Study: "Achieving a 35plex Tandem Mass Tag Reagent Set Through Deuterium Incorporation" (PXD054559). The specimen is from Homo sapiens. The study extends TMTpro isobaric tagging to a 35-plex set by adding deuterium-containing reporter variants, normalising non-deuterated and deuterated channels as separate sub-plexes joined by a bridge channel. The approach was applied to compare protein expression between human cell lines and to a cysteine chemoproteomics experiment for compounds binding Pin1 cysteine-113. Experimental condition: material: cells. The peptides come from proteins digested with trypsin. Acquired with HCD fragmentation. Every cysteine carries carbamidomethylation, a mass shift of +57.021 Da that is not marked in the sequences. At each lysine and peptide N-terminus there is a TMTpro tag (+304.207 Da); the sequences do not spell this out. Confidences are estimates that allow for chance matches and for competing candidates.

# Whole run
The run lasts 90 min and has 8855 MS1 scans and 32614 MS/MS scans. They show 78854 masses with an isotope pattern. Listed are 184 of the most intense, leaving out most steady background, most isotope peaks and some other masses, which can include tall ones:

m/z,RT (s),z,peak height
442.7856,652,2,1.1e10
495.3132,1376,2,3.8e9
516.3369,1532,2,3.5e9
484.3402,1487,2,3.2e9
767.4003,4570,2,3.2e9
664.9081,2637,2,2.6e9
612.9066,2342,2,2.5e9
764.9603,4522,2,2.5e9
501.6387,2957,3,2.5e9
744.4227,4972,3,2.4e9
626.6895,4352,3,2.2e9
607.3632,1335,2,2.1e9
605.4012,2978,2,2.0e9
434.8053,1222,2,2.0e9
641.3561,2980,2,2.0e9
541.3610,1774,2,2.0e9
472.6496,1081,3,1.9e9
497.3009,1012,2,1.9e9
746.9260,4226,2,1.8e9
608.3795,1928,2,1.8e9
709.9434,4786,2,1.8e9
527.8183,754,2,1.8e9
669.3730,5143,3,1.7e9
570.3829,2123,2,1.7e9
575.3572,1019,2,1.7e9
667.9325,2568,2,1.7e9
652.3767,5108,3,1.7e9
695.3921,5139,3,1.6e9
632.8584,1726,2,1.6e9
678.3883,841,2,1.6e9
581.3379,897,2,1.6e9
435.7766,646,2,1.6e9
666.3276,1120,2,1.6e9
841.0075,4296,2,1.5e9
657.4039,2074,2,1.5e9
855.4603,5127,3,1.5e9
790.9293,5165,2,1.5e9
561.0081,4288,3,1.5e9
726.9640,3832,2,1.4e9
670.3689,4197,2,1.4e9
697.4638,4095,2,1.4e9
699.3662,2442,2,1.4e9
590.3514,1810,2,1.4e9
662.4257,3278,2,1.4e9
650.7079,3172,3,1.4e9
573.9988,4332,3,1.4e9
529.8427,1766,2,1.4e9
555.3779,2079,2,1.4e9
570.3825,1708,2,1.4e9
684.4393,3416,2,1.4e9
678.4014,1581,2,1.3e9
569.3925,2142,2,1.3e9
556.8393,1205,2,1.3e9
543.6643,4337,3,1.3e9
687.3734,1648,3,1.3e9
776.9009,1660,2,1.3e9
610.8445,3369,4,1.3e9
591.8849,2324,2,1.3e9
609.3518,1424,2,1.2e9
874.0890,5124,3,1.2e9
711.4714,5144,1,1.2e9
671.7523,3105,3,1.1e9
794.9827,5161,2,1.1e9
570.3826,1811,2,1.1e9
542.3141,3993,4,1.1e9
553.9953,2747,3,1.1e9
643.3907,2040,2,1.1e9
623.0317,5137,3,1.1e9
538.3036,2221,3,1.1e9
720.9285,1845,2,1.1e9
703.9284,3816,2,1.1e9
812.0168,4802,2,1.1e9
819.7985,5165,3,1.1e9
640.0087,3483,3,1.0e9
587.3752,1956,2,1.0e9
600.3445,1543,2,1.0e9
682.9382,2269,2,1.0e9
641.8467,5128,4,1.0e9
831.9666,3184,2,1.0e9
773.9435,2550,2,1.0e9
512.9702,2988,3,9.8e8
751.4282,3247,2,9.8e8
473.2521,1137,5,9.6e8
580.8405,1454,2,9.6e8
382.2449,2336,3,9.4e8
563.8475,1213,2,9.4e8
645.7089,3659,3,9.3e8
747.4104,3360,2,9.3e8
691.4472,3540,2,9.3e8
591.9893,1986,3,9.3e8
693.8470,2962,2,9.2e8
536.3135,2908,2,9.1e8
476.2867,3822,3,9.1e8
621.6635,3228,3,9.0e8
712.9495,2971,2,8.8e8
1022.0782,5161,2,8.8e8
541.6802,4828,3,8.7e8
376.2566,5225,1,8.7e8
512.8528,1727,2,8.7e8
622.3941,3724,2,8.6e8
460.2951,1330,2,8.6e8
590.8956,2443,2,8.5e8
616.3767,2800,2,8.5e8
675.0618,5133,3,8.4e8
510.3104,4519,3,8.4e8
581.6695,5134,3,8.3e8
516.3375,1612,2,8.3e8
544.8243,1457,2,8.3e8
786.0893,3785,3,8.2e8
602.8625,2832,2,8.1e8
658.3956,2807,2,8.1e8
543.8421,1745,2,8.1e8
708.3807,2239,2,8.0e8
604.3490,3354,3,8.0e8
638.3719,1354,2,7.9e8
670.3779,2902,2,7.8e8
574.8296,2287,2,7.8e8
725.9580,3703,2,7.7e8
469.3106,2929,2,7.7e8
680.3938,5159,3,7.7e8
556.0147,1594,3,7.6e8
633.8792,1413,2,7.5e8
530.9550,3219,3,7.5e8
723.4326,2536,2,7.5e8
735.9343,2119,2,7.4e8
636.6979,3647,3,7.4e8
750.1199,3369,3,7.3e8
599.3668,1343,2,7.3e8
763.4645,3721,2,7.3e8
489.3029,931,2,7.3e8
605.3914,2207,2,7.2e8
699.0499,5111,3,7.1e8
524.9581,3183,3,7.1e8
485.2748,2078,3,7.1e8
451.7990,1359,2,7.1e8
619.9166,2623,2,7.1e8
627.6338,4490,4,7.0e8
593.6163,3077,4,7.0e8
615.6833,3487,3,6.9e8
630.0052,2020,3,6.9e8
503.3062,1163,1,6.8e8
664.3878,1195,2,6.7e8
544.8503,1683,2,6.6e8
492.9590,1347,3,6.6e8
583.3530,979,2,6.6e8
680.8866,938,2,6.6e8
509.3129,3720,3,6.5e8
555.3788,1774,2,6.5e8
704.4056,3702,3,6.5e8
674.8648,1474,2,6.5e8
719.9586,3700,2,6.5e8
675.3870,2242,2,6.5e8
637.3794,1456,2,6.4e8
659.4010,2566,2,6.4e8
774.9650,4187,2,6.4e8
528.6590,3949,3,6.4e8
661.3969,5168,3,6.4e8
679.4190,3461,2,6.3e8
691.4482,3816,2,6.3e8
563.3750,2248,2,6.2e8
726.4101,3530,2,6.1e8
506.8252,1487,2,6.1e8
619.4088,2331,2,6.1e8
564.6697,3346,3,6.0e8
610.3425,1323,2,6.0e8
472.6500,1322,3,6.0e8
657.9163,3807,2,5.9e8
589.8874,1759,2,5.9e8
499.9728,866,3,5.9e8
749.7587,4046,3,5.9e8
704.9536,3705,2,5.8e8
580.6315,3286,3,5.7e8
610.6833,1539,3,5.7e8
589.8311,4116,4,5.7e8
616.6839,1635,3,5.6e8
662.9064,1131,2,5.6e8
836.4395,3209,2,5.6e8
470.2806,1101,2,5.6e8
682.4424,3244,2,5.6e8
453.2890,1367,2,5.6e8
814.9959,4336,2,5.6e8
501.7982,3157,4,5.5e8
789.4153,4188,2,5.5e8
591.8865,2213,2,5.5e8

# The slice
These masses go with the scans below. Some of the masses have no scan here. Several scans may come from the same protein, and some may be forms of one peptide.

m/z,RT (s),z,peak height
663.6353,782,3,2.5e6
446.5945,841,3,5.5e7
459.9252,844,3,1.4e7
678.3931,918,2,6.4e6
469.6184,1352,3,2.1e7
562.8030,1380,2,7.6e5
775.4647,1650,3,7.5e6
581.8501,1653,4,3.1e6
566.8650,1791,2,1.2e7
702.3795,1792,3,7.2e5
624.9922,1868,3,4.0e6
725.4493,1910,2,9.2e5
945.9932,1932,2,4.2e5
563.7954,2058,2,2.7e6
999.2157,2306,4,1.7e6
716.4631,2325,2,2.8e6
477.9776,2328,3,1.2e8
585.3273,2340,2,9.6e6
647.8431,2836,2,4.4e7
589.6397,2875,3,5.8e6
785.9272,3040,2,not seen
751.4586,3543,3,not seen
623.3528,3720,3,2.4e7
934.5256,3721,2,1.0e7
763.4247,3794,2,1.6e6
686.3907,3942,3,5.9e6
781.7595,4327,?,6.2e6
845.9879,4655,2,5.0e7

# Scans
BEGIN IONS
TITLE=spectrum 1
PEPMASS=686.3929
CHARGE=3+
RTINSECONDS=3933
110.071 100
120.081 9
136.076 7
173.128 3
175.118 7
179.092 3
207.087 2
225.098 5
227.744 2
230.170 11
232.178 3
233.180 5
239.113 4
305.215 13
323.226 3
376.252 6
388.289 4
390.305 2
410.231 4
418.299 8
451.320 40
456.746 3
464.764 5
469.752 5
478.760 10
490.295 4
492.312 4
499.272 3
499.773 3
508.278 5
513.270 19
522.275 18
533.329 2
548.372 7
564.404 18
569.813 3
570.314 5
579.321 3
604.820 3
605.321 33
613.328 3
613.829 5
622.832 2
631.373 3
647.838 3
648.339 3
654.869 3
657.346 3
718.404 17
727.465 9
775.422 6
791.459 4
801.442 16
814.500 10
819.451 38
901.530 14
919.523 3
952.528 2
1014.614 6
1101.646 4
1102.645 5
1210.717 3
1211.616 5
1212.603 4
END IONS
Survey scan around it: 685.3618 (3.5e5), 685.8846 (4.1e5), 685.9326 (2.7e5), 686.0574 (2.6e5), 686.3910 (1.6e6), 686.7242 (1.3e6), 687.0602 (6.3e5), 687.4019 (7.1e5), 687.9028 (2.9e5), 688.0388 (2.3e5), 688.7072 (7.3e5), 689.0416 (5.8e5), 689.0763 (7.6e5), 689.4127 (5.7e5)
Sequence: ANDLTHSLSSYLK
Match confidence: strong
Other contenders: none close
From: Protein CMSS1 (CMSS1, Q9BQ75)
Fragment annotation: 451.320 = y1; 564.404 = y2; 727.465 = y3; 814.500 = y4; 901.530 = y5; 1014.614 = y6; 1101.646 = y7; 376.252 = b1; 490.295 = b2; 605.321 = b3; 718.404 = b4; 819.451 = b5; 478.760 = b6 2+; 522.275 = b7 2+; 775.422 = y11-H2O 2+; 801.442 = b5-H2O; 469.752 = b6-H2O 2+; 513.270 = b7-H2O 2+; 569.813 = b8-H2O 2+; 613.328 = b9-H2O 2+; 791.459 = a5; 207.087 = int HS-H2O; 225.098 = int HS; 239.113 = int TH; 110.071 = H immonium; 136.076 = Y immonium; 305.215 = intact tag; 1102.645 = y7 13C

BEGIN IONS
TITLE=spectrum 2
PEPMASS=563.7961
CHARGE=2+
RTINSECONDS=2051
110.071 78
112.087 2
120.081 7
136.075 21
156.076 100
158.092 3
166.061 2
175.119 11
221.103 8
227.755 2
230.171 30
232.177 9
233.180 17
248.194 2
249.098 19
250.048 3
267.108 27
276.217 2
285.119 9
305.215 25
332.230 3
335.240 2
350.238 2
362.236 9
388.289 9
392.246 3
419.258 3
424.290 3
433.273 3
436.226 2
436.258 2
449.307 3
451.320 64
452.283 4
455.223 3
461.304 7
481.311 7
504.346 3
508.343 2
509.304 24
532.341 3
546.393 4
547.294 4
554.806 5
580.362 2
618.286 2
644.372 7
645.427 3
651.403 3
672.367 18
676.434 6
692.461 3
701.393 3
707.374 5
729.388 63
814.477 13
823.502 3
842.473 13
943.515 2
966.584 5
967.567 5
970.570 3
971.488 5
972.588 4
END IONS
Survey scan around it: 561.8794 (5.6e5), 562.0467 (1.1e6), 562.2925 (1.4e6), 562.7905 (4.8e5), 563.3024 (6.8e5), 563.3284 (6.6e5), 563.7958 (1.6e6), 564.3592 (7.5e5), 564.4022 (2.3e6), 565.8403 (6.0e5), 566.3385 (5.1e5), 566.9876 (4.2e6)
Sequence: GFYGIEH
Match confidence: very strong
Other contenders: none close
From: General transcription factor IIE subunit 1 (GTF2E1, P29083)
Fragment annotation: 156.076 = y1; 285.119 = y2; 455.223 = y4; 618.286 = y5; 362.236 = b1; 509.304 = b2; 672.367 = b3; 729.388 = b4; 842.473 = b5; 267.108 = y2-H2O; 481.311 = a2; 644.372 = a3; 701.393 = a4; 814.477 = a5; 110.071 = H immonium; 120.081 = F immonium; 136.075 = Y immonium; 305.215 = intact tag

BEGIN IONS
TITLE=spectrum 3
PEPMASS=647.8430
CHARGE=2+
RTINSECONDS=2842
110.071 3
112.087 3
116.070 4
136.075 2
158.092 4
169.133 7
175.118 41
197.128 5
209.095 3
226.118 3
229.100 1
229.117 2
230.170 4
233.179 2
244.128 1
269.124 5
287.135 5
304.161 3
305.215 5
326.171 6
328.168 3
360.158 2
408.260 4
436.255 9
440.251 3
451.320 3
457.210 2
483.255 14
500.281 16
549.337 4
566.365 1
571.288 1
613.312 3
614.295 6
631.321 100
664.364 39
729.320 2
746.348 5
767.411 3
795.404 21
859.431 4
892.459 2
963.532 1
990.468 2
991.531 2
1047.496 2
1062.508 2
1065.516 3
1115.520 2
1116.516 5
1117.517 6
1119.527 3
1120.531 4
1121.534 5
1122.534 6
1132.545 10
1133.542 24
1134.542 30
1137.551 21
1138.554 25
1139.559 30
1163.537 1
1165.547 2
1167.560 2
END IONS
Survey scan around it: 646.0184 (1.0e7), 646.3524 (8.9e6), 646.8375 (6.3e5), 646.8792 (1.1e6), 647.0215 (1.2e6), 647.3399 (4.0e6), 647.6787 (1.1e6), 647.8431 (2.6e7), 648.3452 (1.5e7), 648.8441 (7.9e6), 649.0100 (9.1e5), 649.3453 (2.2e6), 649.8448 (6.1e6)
Sequence: MIDMPVER
Match confidence: very strong
Other contenders: none close
From: RNA-binding protein with serine-rich domain 1 (RNPS1, Q15287)
Fragment annotation: 175.118 = y1; 304.161 = y2; 500.281 = y4; 631.321 = y5; 746.348 = y6; 859.431 = y7; 436.255 = b1; 549.337 = b2; 664.364 = b3; 795.404 = b4; 892.459 = b5; 991.531 = b6; 158.092 = y1-NH3; 287.135 = y2-NH3; 483.255 = y4-NH3; 613.312 = y5-H2O; 614.295 = y5-NH3; 729.320 = y6-NH3; 408.260 = a1; 767.411 = a4; 963.532 = a6; 169.133 = int PV-CO; 197.128 = int PV; 229.100 = int MP; 229.117 = int ID; 326.171 = int PVE; 328.168 = int MPV; 360.158 = int IDM; 457.210 = int IDMP; 112.087 = R-NH3 immonium; 305.215 = intact tag

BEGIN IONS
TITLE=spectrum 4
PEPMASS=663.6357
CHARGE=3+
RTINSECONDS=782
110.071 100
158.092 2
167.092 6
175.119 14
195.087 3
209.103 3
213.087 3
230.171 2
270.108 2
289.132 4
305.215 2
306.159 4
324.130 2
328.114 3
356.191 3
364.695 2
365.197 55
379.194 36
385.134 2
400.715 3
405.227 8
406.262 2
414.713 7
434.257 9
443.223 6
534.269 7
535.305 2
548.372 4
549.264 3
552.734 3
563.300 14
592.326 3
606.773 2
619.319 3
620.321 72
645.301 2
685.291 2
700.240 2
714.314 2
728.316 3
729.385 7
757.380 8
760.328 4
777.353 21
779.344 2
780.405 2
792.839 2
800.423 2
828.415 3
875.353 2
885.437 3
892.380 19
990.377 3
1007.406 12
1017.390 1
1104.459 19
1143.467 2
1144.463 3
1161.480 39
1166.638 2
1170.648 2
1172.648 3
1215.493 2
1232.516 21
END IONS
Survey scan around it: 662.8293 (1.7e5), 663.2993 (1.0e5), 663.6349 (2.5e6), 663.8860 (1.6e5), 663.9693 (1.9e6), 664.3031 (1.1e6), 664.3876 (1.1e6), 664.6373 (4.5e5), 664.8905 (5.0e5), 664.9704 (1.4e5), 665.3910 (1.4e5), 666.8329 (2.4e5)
Sequence: EEGHAGPDDNEEVMR
Match confidence: very strong
Other contenders: none close
From: General transcription factor IIE subunit 1 (GTF2E1, P29083)
Fragment annotation: 175.119 = y1; 306.159 = y2; 405.227 = y3; 534.269 = y4; 777.353 = y6; 892.380 = y7; 1007.406 = y8; 1104.459 = y9; 552.734 = y9 2+; 1161.480 = y10; 1232.516 = y11; 685.291 = y12 2+; 434.257 = b1; 563.300 = b2; 620.321 = b3; 757.380 = b4; 379.194 = b4 2+; 828.415 = b5; 414.713 = b5 2+; 885.437 = b6; 443.223 = b6 2+; 549.264 = b8 2+; 606.773 = b9 2+; 728.316 = b11 2+; 792.839 = b12 2+; 158.092 = y1-NH3; 289.132 = y2-NH3; 645.301 = y5-H2O; 760.328 = y6-NH3; 875.353 = y7-NH3; 990.377 = y8-NH3; 1143.467 = y10-H2O; 1144.463 = y10-NH3; 1215.493 = y11-NH3; 406.262 = a1; 535.305 = a2; 592.326 = a3; 729.385 = a4; 800.423 = a5; 167.092 = int GH-CO; 195.087 = int GH; 209.103 = int HA; 213.087 = int PD; 270.108 = int GPD; 324.130 = int EGH; 328.114 = int PDD; 385.134 = int GPDD; 700.240 = int PDDNEE; 110.071 = H immonium; 305.215 = intact tag

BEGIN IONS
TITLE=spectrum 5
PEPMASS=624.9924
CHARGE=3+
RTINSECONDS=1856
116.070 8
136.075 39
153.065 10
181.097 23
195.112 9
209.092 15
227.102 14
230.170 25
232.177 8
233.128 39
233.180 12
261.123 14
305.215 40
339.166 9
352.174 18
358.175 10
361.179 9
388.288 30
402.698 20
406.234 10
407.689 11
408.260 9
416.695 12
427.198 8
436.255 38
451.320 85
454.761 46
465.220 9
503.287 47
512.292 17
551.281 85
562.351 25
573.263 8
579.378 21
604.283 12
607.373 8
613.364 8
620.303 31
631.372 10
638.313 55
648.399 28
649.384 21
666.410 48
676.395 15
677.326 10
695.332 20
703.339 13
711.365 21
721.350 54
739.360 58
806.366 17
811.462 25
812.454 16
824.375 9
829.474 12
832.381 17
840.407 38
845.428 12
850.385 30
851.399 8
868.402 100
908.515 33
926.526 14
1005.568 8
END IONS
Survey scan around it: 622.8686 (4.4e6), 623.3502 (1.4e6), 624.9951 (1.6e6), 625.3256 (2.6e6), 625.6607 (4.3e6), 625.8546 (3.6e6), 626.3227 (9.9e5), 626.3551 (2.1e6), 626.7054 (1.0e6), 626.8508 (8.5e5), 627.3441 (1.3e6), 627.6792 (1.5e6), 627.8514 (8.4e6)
Sequence: no confident match

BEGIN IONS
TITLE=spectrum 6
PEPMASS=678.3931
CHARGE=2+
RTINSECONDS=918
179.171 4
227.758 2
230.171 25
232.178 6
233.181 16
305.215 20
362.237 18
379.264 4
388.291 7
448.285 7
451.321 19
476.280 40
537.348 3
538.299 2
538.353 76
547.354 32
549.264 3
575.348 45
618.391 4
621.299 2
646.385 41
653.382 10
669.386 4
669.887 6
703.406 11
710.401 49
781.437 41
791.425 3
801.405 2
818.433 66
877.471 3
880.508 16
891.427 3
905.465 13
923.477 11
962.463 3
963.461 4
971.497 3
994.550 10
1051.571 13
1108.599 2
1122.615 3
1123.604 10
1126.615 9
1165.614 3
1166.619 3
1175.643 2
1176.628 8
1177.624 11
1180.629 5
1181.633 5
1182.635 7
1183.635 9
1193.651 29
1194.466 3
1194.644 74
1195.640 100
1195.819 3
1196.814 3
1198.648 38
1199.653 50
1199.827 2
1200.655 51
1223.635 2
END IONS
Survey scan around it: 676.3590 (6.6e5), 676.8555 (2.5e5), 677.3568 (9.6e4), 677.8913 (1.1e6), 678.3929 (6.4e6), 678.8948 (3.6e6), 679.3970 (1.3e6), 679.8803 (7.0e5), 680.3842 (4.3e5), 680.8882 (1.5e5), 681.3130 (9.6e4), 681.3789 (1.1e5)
Sequence: GNVAGDSK
Match confidence: very strong
Other contenders: none close
From: Elongation factor 1-alpha 1 (EEF1A1, P68104) (or a close relative)
Fragment annotation: 451.321 = y1; 538.353 = y2; 653.382 = y3; 710.401 = y4; 781.437 = y5; 880.508 = y6; 994.550 = y7; 362.237 = b1; 476.280 = b2; 575.348 = b3; 646.385 = b4; 703.406 = b5; 818.433 = b6; 905.465 = b7; 801.405 = b6-NH3; 448.285 = a2; 547.354 = a3; 618.391 = a4; 877.471 = a7; 669.386 = precursor-H2O 2+; 305.215 = intact tag; 669.887 = precursor-H2O 2+ 13C

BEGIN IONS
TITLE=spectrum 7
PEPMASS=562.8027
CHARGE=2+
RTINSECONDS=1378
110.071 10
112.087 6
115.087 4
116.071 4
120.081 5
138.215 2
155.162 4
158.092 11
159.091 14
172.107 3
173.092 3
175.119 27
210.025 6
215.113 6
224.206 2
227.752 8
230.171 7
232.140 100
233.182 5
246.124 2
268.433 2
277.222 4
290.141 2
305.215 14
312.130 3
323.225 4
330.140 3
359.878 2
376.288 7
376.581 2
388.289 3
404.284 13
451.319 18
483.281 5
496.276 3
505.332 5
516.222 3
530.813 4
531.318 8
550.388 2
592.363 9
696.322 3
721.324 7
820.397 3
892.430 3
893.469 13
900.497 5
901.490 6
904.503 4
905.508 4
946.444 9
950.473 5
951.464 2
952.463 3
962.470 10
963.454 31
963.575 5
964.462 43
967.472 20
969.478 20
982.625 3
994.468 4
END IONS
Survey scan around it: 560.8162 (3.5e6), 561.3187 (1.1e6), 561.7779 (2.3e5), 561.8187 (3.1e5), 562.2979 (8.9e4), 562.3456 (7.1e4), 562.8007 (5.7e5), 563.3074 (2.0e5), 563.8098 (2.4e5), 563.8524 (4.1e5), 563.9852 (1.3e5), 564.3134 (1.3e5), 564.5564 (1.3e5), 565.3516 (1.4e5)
Sequence: VTSWDGR
Match confidence: strong
Other contenders: none close
From: 5-cytosine rRNA methyltransferase NSUN4 (NSUN4, Q96CB9)
Fragment annotation: 175.119 = y1; 232.140 = y2; 721.324 = y6; 404.284 = b1; 505.332 = b2; 592.363 = b3; 893.469 = b5; 158.092 = y1-NH3; 215.113 = y2-NH3; 330.140 = y3-NH3; 516.222 = y4-NH3; 376.288 = a1; 112.087 = R-NH3 immonium; 159.091 = W immonium; 305.215 = intact tag

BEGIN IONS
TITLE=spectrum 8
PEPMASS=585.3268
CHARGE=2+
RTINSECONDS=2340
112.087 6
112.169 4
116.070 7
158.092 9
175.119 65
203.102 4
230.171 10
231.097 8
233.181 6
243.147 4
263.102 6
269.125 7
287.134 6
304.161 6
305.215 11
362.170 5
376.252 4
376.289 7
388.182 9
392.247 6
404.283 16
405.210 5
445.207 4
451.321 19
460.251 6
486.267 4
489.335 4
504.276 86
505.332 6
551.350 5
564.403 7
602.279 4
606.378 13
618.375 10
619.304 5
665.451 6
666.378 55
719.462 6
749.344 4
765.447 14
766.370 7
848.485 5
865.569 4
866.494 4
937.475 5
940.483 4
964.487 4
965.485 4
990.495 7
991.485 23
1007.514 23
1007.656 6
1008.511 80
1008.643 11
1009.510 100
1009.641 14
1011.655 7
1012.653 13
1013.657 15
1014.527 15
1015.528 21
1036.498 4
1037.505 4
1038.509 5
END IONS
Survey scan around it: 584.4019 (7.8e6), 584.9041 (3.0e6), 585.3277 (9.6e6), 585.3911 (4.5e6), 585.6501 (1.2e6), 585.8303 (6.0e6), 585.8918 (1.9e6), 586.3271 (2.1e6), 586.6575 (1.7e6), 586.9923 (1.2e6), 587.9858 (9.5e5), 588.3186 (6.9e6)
Sequence: VFDVTER
Match confidence: very strong
Other contenders: none close
From: NAD-dependent protein deacetylase sirtuin-7 (SIRT7, Q9NRC8)
Fragment annotation: 175.119 = y1; 304.161 = y2; 405.210 = y3; 504.276 = y4; 619.304 = y5; 766.370 = y6; 404.283 = b1; 551.350 = b2; 666.378 = b3; 765.447 = b4; 866.494 = b5; 158.092 = y1-NH3; 287.134 = y2-NH3; 388.182 = y3-NH3; 486.267 = y4-H2O; 602.279 = y5-NH3; 749.344 = y6-NH3; 848.485 = b5-H2O; 376.289 = a1; 362.170 = int FDV; 112.087 = R-NH3 immonium; 305.215 = intact tag

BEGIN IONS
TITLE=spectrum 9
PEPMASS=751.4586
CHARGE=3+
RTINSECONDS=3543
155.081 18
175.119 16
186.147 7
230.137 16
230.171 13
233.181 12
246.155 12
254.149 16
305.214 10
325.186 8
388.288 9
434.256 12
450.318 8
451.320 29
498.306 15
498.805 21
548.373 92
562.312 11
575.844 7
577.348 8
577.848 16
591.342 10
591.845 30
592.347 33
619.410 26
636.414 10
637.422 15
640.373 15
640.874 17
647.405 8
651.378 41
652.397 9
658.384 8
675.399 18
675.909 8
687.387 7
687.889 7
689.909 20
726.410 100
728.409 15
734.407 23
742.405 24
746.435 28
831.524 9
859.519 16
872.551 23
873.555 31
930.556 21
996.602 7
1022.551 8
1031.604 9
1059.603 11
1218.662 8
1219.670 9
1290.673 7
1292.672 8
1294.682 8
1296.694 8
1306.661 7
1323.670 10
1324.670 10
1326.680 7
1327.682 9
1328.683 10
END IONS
Sequence: KEEWPVPGVAPK at M+3
Match confidence: very strong
Other contenders: none close
From: Phostensin (PPP1R18, Q6NYC8)
Fragment annotation: 451.320 = y1; 548.373 = y2; 619.410 = y3; 872.551 = y6; 498.306 = b3 2+; 591.342 = b4 2+; 305.214 = intact tag; 498.805 = b3 2+ 13C; 591.845 = b4 2+ 13C; 592.347 = b4 2+ 13C2; 873.555 = y6 13C

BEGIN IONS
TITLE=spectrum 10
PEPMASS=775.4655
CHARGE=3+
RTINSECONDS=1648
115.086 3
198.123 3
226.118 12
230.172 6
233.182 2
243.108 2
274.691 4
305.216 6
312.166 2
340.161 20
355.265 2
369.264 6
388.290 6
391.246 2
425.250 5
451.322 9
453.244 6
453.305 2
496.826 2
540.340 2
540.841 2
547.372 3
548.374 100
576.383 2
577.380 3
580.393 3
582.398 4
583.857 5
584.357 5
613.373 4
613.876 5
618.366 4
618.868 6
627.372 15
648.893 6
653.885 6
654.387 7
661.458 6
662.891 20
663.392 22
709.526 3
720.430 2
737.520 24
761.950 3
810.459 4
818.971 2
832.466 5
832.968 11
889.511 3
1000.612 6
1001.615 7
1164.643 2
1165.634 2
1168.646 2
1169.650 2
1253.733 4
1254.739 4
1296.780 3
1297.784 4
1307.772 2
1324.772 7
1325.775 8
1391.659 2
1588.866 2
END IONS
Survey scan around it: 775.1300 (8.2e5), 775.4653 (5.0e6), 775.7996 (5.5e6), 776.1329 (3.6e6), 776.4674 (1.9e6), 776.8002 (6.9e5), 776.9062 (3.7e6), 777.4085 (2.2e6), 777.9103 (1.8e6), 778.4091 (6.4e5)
Sequence: KPASSSSAPQNIPK
Match confidence: very strong
Other contenders: none close
From: Enhancer of mRNA-decapping protein 3 (EDC3, Q96F86)
Fragment annotation: 451.322 = y1; 548.374 = y2; 274.691 = y2 2+; 661.458 = y3; 1000.612 = y6; 737.520 = b1; 369.264 = b1 2+; 453.305 = b3 2+; 496.826 = b4 2+; 540.340 = b5 2+; 583.857 = b6 2+; 1253.733 = b7; 627.372 = b7 2+; 1324.772 = b8; 662.891 = b8 2+; 832.466 = b11 2+; 618.366 = b7-H2O 2+; 653.885 = b8-H2O 2+; 709.526 = a1; 1296.780 = a8; 198.123 = int PQ-CO; 226.118 = int PQ; 243.108 = int QN; 340.161 = int PQN; 453.244 = int PQNI; 305.216 = intact tag; 540.841 = b5 2+ 13C; 584.357 = b6 2+ 13C; 618.868 = b7-H2O 2+ 13C; 654.387 = b8-H2O 2+ 13C; 663.392 = b8 2+ 13C; 1001.615 = y6 13C; 1254.739 = b7 13C; 1297.784 = a8 13C; 1325.775 = b8 13C

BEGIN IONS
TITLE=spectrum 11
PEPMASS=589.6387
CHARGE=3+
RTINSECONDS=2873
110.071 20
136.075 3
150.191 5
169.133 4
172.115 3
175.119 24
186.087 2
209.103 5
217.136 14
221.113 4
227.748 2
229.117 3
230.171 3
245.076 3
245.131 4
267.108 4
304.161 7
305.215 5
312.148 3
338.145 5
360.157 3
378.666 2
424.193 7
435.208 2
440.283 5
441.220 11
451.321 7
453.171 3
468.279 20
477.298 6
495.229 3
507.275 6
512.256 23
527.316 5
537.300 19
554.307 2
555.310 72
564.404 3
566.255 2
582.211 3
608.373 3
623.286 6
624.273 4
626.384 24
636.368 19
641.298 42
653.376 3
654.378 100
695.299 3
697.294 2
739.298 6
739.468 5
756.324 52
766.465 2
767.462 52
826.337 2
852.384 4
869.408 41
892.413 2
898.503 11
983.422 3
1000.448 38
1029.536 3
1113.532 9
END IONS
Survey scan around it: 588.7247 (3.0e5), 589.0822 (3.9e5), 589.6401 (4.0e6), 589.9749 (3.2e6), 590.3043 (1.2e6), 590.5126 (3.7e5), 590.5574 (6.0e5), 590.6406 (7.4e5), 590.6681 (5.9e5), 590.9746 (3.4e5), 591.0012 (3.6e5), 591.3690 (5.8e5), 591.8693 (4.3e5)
Sequence: YSVIMLDEAHER
Match confidence: very strong
Other contenders: none close
From: Probable ATP-dependent RNA helicase DHX35 (DHX35, Q9H5Z1)
Fragment annotation: 175.119 = y1; 304.161 = y2; 441.220 = y3; 221.113 = y3 2+; 512.256 = y4; 641.298 = y5; 756.324 = y6; 378.666 = y6 2+; 869.408 = y7; 435.208 = y7 2+; 1000.448 = y8; 1113.532 = y9; 468.279 = b1; 555.310 = b2; 654.378 = b3; 767.462 = b4; 898.503 = b5; 424.193 = y3-NH3; 495.229 = y4-NH3; 623.286 = y5-H2O; 624.273 = y5-NH3; 312.148 = y5-H2O 2+; 739.298 = y6-NH3; 852.384 = y7-NH3; 983.422 = y8-NH3; 537.300 = b2-H2O; 636.368 = b3-H2O; 440.283 = a1; 527.316 = a2; 626.384 = a3; 739.468 = a4; 209.103 = int AH; 217.136 = int IM-CO; 229.117 = int LD; 245.076 = int DE; 245.131 = int IM; 267.108 = int HE; 338.145 = int EAH; 360.157 = int MLD; 453.171 = int DEAH; 110.071 = H immonium; 136.075 = Y immonium; 305.215 = intact tag

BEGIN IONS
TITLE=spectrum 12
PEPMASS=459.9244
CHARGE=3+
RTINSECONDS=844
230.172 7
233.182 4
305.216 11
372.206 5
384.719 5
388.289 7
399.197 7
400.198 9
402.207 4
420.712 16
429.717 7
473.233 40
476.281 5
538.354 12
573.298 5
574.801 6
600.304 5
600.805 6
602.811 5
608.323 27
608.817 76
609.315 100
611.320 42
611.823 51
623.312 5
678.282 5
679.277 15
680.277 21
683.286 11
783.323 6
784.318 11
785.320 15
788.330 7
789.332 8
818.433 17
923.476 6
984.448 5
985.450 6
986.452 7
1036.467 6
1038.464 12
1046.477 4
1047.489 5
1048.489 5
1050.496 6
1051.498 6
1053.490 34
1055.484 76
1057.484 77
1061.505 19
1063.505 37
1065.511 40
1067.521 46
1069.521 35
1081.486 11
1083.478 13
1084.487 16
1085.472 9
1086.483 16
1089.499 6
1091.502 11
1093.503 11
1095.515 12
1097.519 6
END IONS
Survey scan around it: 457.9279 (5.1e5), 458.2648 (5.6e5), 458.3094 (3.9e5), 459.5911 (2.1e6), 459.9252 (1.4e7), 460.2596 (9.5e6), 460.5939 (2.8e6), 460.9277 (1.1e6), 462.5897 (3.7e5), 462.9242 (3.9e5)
Sequence: unidentified

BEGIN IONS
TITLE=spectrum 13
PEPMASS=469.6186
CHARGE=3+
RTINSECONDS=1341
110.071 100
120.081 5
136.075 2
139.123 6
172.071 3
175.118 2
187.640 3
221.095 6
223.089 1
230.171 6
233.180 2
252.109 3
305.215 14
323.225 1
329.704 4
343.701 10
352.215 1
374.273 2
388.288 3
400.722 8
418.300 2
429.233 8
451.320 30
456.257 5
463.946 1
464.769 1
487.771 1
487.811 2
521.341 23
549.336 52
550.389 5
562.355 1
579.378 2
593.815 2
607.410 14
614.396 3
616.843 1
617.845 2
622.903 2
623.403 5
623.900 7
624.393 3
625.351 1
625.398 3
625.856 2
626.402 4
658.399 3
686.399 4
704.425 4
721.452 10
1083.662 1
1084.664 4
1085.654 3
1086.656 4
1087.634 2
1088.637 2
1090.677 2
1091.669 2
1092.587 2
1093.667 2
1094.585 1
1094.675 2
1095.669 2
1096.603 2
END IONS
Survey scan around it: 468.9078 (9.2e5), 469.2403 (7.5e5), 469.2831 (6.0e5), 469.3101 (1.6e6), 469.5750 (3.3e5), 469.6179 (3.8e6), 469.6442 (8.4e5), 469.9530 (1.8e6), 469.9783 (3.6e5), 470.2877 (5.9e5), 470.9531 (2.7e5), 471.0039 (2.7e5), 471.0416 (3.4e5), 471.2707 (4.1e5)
Sequence: PFHNGVK
Match confidence: strong
Other contenders: none close
From: Enhancer of mRNA-decapping protein 3 (EDC3, Q96F86)
Fragment annotation: 451.320 = y1; 550.389 = y2; 607.410 = y3; 721.452 = y4; 549.336 = b2; 686.399 = b3; 343.701 = b3 2+; 400.722 = b4 2+; 429.233 = b5 2+; 704.425 = y4-NH3; 374.273 = a1; 521.341 = a2; 658.399 = a3; 463.946 = precursor-NH3 3+; 172.071 = int NG; 252.109 = int HN; 110.071 = H immonium; 120.081 = F immonium; 305.215 = intact tag

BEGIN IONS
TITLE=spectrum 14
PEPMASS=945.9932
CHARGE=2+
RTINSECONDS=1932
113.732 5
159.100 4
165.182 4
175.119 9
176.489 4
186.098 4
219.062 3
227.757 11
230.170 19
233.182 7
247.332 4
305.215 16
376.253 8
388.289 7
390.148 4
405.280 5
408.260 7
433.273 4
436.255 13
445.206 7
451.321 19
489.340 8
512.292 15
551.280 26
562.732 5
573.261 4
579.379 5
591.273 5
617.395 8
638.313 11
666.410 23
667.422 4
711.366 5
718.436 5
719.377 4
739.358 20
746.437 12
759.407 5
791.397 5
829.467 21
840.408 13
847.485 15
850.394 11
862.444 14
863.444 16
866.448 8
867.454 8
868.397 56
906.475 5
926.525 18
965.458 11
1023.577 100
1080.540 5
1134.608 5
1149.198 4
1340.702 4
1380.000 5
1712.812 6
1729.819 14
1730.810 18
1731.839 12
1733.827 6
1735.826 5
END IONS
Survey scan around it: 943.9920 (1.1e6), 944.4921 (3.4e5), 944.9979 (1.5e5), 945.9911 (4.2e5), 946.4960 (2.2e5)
Sequence: MDSTEPPYSQK
Match confidence: very strong
Other contenders: none close
From: Elongation factor 1-alpha 1 (EEF1A1, P68104) (or a close relative)
Fragment annotation: 451.321 = y1; 579.379 = y2; 666.410 = y3; 829.467 = y4; 926.525 = y5; 1023.577 = y6; 512.292 = y6 2+; 1340.702 = y9; 436.255 = b1; 551.280 = b2; 638.313 = b3; 739.358 = b4; 868.397 = b5; 965.458 = b6; 1134.608 = y7-H2O; 850.394 = b5-H2O; 408.260 = a1; 711.366 = a4; 840.408 = a5; 445.206 = int PPYS; 305.215 = intact tag

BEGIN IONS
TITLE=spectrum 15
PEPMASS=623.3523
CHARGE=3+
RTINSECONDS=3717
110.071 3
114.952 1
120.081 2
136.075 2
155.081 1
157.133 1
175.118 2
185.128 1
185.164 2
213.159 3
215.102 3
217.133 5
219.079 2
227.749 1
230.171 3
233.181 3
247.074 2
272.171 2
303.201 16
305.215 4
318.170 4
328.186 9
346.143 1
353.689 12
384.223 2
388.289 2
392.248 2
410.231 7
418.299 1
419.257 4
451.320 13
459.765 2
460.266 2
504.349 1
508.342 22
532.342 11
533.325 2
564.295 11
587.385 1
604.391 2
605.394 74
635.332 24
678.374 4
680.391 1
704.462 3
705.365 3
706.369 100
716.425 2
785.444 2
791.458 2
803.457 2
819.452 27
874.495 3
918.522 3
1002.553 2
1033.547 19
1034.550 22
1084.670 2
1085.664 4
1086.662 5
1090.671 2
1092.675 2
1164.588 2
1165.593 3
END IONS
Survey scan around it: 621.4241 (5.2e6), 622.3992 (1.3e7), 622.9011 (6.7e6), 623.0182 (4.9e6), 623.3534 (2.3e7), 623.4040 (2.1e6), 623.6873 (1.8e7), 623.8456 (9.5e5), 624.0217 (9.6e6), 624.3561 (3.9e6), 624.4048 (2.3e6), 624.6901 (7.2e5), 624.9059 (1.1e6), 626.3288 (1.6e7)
Sequence: SGDAAIVDMVPGK
Match confidence: very strong
Other contenders: none close
From: Elongation factor 1-alpha 1 (EEF1A1, P68104) (or a close relative)
Fragment annotation: 451.320 = y1; 508.342 = y2; 605.394 = y3; 303.201 = y3 2+; 704.462 = y4; 392.248 = b1; 564.295 = b3; 635.332 = b4; 706.369 = b5; 819.452 = b6; 918.522 = b7; 1033.547 = b8; 1164.588 = b9; 587.385 = y3-H2O; 678.374 = a5; 791.458 = a6; 155.081 = int PG; 157.133 = int AI-CO; 185.128 = int AI; 185.164 = int IV-CO; 213.159 = int IV; 215.102 = int VD; 219.079 = int DM-CO; 247.074 = int DM; 328.186 = int IVD; 346.143 = int VDM; 305.215 = intact tag; 1034.550 = b8 13C

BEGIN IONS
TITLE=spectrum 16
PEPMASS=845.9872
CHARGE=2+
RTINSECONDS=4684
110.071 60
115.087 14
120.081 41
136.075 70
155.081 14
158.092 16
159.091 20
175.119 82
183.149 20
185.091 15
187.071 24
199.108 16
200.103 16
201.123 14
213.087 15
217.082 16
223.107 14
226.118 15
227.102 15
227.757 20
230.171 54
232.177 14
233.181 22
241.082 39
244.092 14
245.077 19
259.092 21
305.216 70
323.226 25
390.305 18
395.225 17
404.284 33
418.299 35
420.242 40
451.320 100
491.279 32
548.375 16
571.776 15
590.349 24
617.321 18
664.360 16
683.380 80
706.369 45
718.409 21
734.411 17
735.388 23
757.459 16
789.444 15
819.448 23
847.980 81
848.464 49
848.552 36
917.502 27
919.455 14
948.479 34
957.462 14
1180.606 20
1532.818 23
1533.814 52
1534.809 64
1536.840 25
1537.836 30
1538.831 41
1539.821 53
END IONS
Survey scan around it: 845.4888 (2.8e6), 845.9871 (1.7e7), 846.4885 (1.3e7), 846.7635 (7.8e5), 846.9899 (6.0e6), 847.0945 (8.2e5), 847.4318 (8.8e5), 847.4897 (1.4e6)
Sequence: no confident match

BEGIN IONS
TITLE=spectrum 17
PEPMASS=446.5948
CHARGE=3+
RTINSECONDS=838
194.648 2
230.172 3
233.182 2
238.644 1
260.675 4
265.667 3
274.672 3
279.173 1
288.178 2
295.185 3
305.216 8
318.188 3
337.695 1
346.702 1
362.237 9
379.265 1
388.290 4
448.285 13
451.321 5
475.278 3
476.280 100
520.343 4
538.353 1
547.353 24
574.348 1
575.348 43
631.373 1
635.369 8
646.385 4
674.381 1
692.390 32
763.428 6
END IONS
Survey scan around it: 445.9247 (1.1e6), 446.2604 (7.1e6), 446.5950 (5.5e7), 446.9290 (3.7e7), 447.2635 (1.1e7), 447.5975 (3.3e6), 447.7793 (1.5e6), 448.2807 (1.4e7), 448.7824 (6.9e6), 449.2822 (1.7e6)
Sequence: GNVAGD[Dehydrated]SK
Match confidence: weak
Other contenders: GNVAGDS[Dehydrated]K - weak
The peaks do not settle the modification site.
From: Elongation factor 1-alpha 1 (EEF1A1, P68104) (or a close relative)
Fragment annotation for the first candidate: 451.321 = y1; 538.353 = y2; 635.369 = y3; 318.188 = y3 2+; 692.390 = y4; 346.702 = y4 2+; 763.428 = y5; 362.237 = b1; 476.280 = b2; 575.348 = b3; 646.385 = b4; 520.343 = y2-H2O; 260.675 = y2-H2O 2+; 674.381 = y4-H2O; 337.695 = y4-H2O 2+; 448.285 = a2; 547.353 = a3; 305.216 = intact tag

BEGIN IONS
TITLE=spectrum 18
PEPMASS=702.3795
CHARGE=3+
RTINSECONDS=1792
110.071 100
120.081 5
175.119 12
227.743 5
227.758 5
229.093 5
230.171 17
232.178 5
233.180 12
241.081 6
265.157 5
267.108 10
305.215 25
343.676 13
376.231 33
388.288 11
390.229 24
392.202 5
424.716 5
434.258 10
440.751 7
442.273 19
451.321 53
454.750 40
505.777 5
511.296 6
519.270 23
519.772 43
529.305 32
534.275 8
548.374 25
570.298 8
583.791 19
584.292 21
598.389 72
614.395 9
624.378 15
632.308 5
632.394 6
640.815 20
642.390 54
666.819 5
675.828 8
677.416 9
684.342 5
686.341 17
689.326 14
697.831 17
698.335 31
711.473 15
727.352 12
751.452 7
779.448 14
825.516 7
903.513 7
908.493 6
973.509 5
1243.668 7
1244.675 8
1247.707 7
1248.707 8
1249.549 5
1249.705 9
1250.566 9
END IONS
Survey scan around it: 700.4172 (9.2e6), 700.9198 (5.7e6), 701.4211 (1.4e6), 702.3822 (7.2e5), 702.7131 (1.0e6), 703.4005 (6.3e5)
Sequence: HSLHEEENNIFK
Match confidence: very strong
Other contenders: none close
From: 5-cytosine rRNA methyltransferase NSUN4 (NSUN4, Q96CB9)
Fragment annotation: 451.321 = y1; 598.389 = y2; 711.473 = y3; 825.516 = y4; 442.273 = b1; 529.305 = b2; 265.157 = b2 2+; 642.390 = b3; 779.448 = b4; 390.229 = b4 2+; 908.493 = b5; 454.750 = b5 2+; 519.270 = b6 2+; 583.791 = b7 2+; 640.815 = b8 2+; 697.831 = b9 2+; 511.296 = b2-H2O; 624.378 = b3-H2O; 689.326 = b9-NH3 2+; 614.395 = a3; 751.452 = a4; 229.093 = int NN; 267.108 = int HE; 110.071 = H immonium; 120.081 = F immonium; 305.215 = intact tag; 584.292 = b7 2+ 13C

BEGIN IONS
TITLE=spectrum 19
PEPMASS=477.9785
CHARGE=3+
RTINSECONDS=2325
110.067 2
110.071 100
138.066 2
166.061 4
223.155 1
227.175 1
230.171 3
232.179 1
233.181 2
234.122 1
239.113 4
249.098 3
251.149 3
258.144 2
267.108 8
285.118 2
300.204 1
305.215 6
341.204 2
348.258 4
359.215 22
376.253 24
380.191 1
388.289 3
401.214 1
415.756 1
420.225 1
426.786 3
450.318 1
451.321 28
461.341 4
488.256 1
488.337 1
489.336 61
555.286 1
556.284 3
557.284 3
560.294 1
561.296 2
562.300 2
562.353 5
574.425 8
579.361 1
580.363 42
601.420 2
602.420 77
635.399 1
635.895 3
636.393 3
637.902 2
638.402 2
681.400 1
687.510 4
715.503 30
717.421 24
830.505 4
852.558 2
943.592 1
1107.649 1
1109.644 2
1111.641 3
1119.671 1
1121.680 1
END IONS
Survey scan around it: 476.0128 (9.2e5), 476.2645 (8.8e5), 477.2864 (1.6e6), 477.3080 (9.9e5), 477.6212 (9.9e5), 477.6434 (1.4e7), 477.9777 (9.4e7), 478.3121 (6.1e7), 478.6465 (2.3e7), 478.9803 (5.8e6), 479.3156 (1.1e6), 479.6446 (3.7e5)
Sequence: ALLIHEK
Match confidence: very strong
Other contenders: none close
From: General transcription factor IIE subunit 1 (GTF2E1, P29083)
Fragment annotation: 451.321 = y1; 580.363 = y2; 717.421 = y3; 359.215 = y3 2+; 830.505 = y4; 415.756 = y4 2+; 943.592 = y5; 376.253 = b1; 489.336 = b2; 602.420 = b3; 715.503 = b4; 852.558 = b5; 426.786 = b5 2+; 562.353 = y2-H2O; 348.258 = a1; 461.341 = a2; 574.425 = a3; 687.510 = a4; 223.155 = int IH-CO; 227.175 = int LL; 239.113 = int HE-CO; 249.098 = int HE-H2O; 251.149 = int IH; 267.108 = int HE; 380.191 = int IHE; 110.071 = H immonium; 305.215 = intact tag

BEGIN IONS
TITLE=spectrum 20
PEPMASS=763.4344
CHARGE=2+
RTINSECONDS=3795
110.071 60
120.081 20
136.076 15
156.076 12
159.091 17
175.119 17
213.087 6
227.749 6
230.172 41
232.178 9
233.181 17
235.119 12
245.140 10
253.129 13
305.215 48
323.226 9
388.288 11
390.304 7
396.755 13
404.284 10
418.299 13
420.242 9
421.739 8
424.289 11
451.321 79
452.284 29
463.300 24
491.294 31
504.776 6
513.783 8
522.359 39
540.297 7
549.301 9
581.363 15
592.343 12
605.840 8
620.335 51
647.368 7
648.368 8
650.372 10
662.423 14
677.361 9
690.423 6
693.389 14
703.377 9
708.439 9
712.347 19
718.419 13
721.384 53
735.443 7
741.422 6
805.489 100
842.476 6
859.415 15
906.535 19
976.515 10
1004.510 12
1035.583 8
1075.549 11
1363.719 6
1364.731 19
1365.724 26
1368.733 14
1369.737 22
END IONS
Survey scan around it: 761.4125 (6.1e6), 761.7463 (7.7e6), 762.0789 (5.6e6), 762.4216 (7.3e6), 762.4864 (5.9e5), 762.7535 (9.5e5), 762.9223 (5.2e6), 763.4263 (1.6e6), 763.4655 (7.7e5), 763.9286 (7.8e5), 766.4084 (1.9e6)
Sequence: WETPWAK
Match confidence: very strong
Other contenders: none close
From: Zinc finger FYVE domain-containing protein 9 (ZFYVE9, O95405)
Fragment annotation: 451.321 = y1; 522.359 = y2; 708.439 = y3; 805.489 = y4; 906.535 = y5; 1035.583 = y6; 491.294 = b1; 620.335 = b2; 721.384 = b3; 1004.510 = b5; 1075.549 = b6; 690.423 = y3-H2O; 703.377 = b3-H2O; 463.300 = a1; 592.343 = a2; 693.389 = a3; 976.515 = a5; 159.091 = W immonium; 305.215 = intact tag

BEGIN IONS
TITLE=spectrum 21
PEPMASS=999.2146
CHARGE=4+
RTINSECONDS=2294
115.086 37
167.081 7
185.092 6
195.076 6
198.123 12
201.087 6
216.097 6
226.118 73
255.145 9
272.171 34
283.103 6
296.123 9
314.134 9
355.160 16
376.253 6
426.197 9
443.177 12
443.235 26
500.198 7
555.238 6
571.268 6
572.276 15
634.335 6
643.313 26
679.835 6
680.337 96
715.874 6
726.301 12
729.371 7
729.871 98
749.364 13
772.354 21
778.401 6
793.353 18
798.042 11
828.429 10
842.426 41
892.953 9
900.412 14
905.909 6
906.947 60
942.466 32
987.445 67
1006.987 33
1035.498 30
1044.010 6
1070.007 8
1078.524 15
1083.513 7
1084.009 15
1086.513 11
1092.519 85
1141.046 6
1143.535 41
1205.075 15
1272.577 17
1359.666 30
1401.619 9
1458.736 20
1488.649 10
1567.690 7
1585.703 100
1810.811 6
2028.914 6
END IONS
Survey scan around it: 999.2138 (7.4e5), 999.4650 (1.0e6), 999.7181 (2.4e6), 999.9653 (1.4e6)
Sequence: AEEDRPLEDVPQEAEGNPQPSEEGVSQEAEGNPR
Match confidence: very strong
Other contenders: none close
From: Transcription elongation factor A protein-like 8 (TCEAL8, Q8IYN2)
Fragment annotation: 272.171 = y2; 443.235 = y4; 572.276 = y5; 643.313 = y6; 772.354 = y7; 900.412 = y8; 987.445 = y9; 1086.513 = y10; 1143.535 = y11; 1272.577 = y12; 1401.619 = y13; 1488.649 = y14; 1585.703 = y15; 793.353 = y15 2+; 1810.811 = y17; 905.909 = y17 2+; 376.253 = b1; 634.335 = b3; 749.364 = b4; 1359.666 = b9; 680.337 = b9 2+; 1458.736 = b10; 729.871 = b10 2+; 778.401 = b11 2+; 842.426 = b12 2+; 906.947 = b13 2+; 942.466 = b14 2+; 1006.987 = b15 2+; 1035.498 = b16 2+; 1092.519 = b17 2+; 1141.046 = b18 2+; 1205.075 = b19 2+; 255.145 = y2-NH3; 1567.690 = y15-H2O; 1083.513 = b17-H2O 2+; 1084.009 = b17-NH3 2+; 167.081 = int PS-H2O; 185.092 = int PS; 198.123 = int PQ-CO; 201.087 = int EA; 216.097 = int SQ; 226.118 = int PQ; 296.123 = int PSE-H2O; 314.134 = int PSE; 355.160 = int PQE; 426.197 = int PQEA; 443.177 = int PSEE; 500.198 = int PSEEG; 555.238 = int PQEAE

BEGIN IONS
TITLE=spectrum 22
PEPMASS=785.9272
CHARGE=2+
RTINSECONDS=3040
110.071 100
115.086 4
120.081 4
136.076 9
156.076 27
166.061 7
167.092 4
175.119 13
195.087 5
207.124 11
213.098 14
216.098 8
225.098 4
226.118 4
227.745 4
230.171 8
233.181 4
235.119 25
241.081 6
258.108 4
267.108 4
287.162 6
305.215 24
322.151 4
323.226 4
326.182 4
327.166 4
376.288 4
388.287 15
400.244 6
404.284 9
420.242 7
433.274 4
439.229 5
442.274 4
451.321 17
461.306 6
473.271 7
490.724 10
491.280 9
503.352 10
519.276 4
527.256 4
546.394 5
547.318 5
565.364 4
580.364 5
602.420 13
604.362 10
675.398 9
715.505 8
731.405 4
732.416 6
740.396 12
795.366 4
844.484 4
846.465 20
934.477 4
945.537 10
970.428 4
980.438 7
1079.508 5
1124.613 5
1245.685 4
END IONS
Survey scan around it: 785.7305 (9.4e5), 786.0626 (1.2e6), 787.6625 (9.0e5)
Sequence: DALAGNVVSNLGH
Match confidence: very strong
Other contenders: none close
From: Zinc finger FYVE domain-containing protein 9 (ZFYVE9, O95405)
Fragment annotation: 156.076 = y1; 213.098 = y2; 326.182 = y3; 527.256 = y5; 420.242 = b1; 491.280 = b2; 604.362 = b3; 675.398 = b4; 732.416 = b5; 846.465 = b6; 945.537 = b7; 1245.685 = b10; 195.087 = y2-H2O; 473.271 = b2-H2O; 110.071 = H immonium; 305.215 = intact tag

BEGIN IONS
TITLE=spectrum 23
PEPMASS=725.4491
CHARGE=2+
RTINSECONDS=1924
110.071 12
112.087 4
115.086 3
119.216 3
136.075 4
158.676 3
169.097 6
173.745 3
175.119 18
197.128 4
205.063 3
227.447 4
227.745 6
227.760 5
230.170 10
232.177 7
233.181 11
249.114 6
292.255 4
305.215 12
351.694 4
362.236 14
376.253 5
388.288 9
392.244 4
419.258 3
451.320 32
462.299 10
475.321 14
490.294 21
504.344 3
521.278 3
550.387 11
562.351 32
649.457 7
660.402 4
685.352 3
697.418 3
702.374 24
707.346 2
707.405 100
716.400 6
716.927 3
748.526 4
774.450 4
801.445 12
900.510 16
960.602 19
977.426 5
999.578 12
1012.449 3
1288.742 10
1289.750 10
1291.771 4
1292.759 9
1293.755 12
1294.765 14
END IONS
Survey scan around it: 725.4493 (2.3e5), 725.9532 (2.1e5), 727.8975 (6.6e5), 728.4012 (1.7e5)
Sequence: GQPDVVVK
Match confidence: very strong
Other contenders: none close
From: Acetyl-CoA acetyltransferase, mitochondrial (ACAT1, P24752)
Fragment annotation: 451.320 = y1; 550.387 = y2; 649.457 = y3; 748.526 = y4; 960.602 = y6; 362.236 = b1; 490.294 = b2; 702.374 = b4; 801.445 = b5; 900.510 = b6; 999.578 = b7; 685.352 = b4-NH3; 462.299 = a2; 305.215 = intact tag

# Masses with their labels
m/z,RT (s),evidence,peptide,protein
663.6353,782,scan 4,EEGHAGPDDNEEVMR,GTF2E1
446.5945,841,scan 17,GNVAGD[Dehydrated]SK (site uncertain),EEF1A1 (or a close relative)
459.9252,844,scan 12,not assigned,-
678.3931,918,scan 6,GNVAGDSK,EEF1A1 (or a close relative)
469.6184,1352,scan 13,PFHNGVK,EDC3
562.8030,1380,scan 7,VTSWDGR,NSUN4
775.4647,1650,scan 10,KPASSSSAPQNIPK,EDC3
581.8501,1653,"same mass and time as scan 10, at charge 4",KPASSSSAPQNIPK,EDC3
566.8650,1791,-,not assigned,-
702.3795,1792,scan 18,HSLHEEENNIFK,NSUN4
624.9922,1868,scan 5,not assigned,-
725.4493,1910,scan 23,GQPDVVVK,ACAT1
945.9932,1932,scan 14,MDSTEPPYSQK,EEF1A1 (or a close relative)
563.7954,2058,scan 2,GFYGIEH,GTF2E1
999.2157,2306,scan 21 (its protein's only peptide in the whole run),AEEDRPLEDVPQEAEGNPQPSEEGVSQEAEGNPR,TCEAL8 (rests on one peptide)
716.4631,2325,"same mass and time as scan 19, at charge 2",ALLIHEK,GTF2E1
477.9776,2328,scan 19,ALLIHEK,GTF2E1
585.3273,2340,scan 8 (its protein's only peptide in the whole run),VFDVTER,SIRT7 (rests on one peptide)
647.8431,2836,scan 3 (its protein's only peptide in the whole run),MIDMPVER,RNPS1 (rests on one peptide)
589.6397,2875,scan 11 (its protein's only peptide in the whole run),YSVIMLDEAHER,DHX35 (rests on one peptide)
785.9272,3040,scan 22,DALAGNVVSNLGH,ZFYVE9
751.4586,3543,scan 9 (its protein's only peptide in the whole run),KEEWPVPGVAPK at M+3,PPP1R18 (rests on one peptide)
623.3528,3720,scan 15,SGDAAIVDMVPGK,EEF1A1 (or a close relative)
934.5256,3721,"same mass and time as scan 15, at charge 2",SGDAAIVDMVPGK,EEF1A1 (or a close relative)
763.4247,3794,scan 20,WETPWAK,ZFYVE9
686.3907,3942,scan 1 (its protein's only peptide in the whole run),ANDLTHSLSSYLK,CMSS1 (rests on one peptide)
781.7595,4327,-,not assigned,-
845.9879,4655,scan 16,not assigned,-

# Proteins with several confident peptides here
- Scans 2, 4 and 19: 3 peptides of General transcription factor IIE subunit 1 (GTF2E1, P29083). These scans cover residues 24-30 and 309-330 of its 439 residues.
- Scans 6, 14, 15 and 17: 3 peptides of Elongation factor 1-alpha 1 (EEF1A1, P68104). These scans cover residues 155-165, 323-330 and 396-408 of its 462 residues. Each could also come from a close relative.
- Scans 7 and 18: 2 peptides of 5-cytosine rRNA methyltransferase NSUN4 (NSUN4, Q96CB9). These scans cover residues 233-239 and 263-274 of its 384 residues.
- Scans 10 and 13: 2 peptides of Enhancer of mRNA-decapping protein 3 (EDC3, Q96F86). These scans cover residues 40-46 and 106-119 of its 508 residues.
- Scans 20 and 22: 2 peptides of Zinc finger FYVE domain-containing protein 9 (ZFYVE9, O95405). These scans cover residues 1005-1017 and 1062-1068 of its 1425 residues.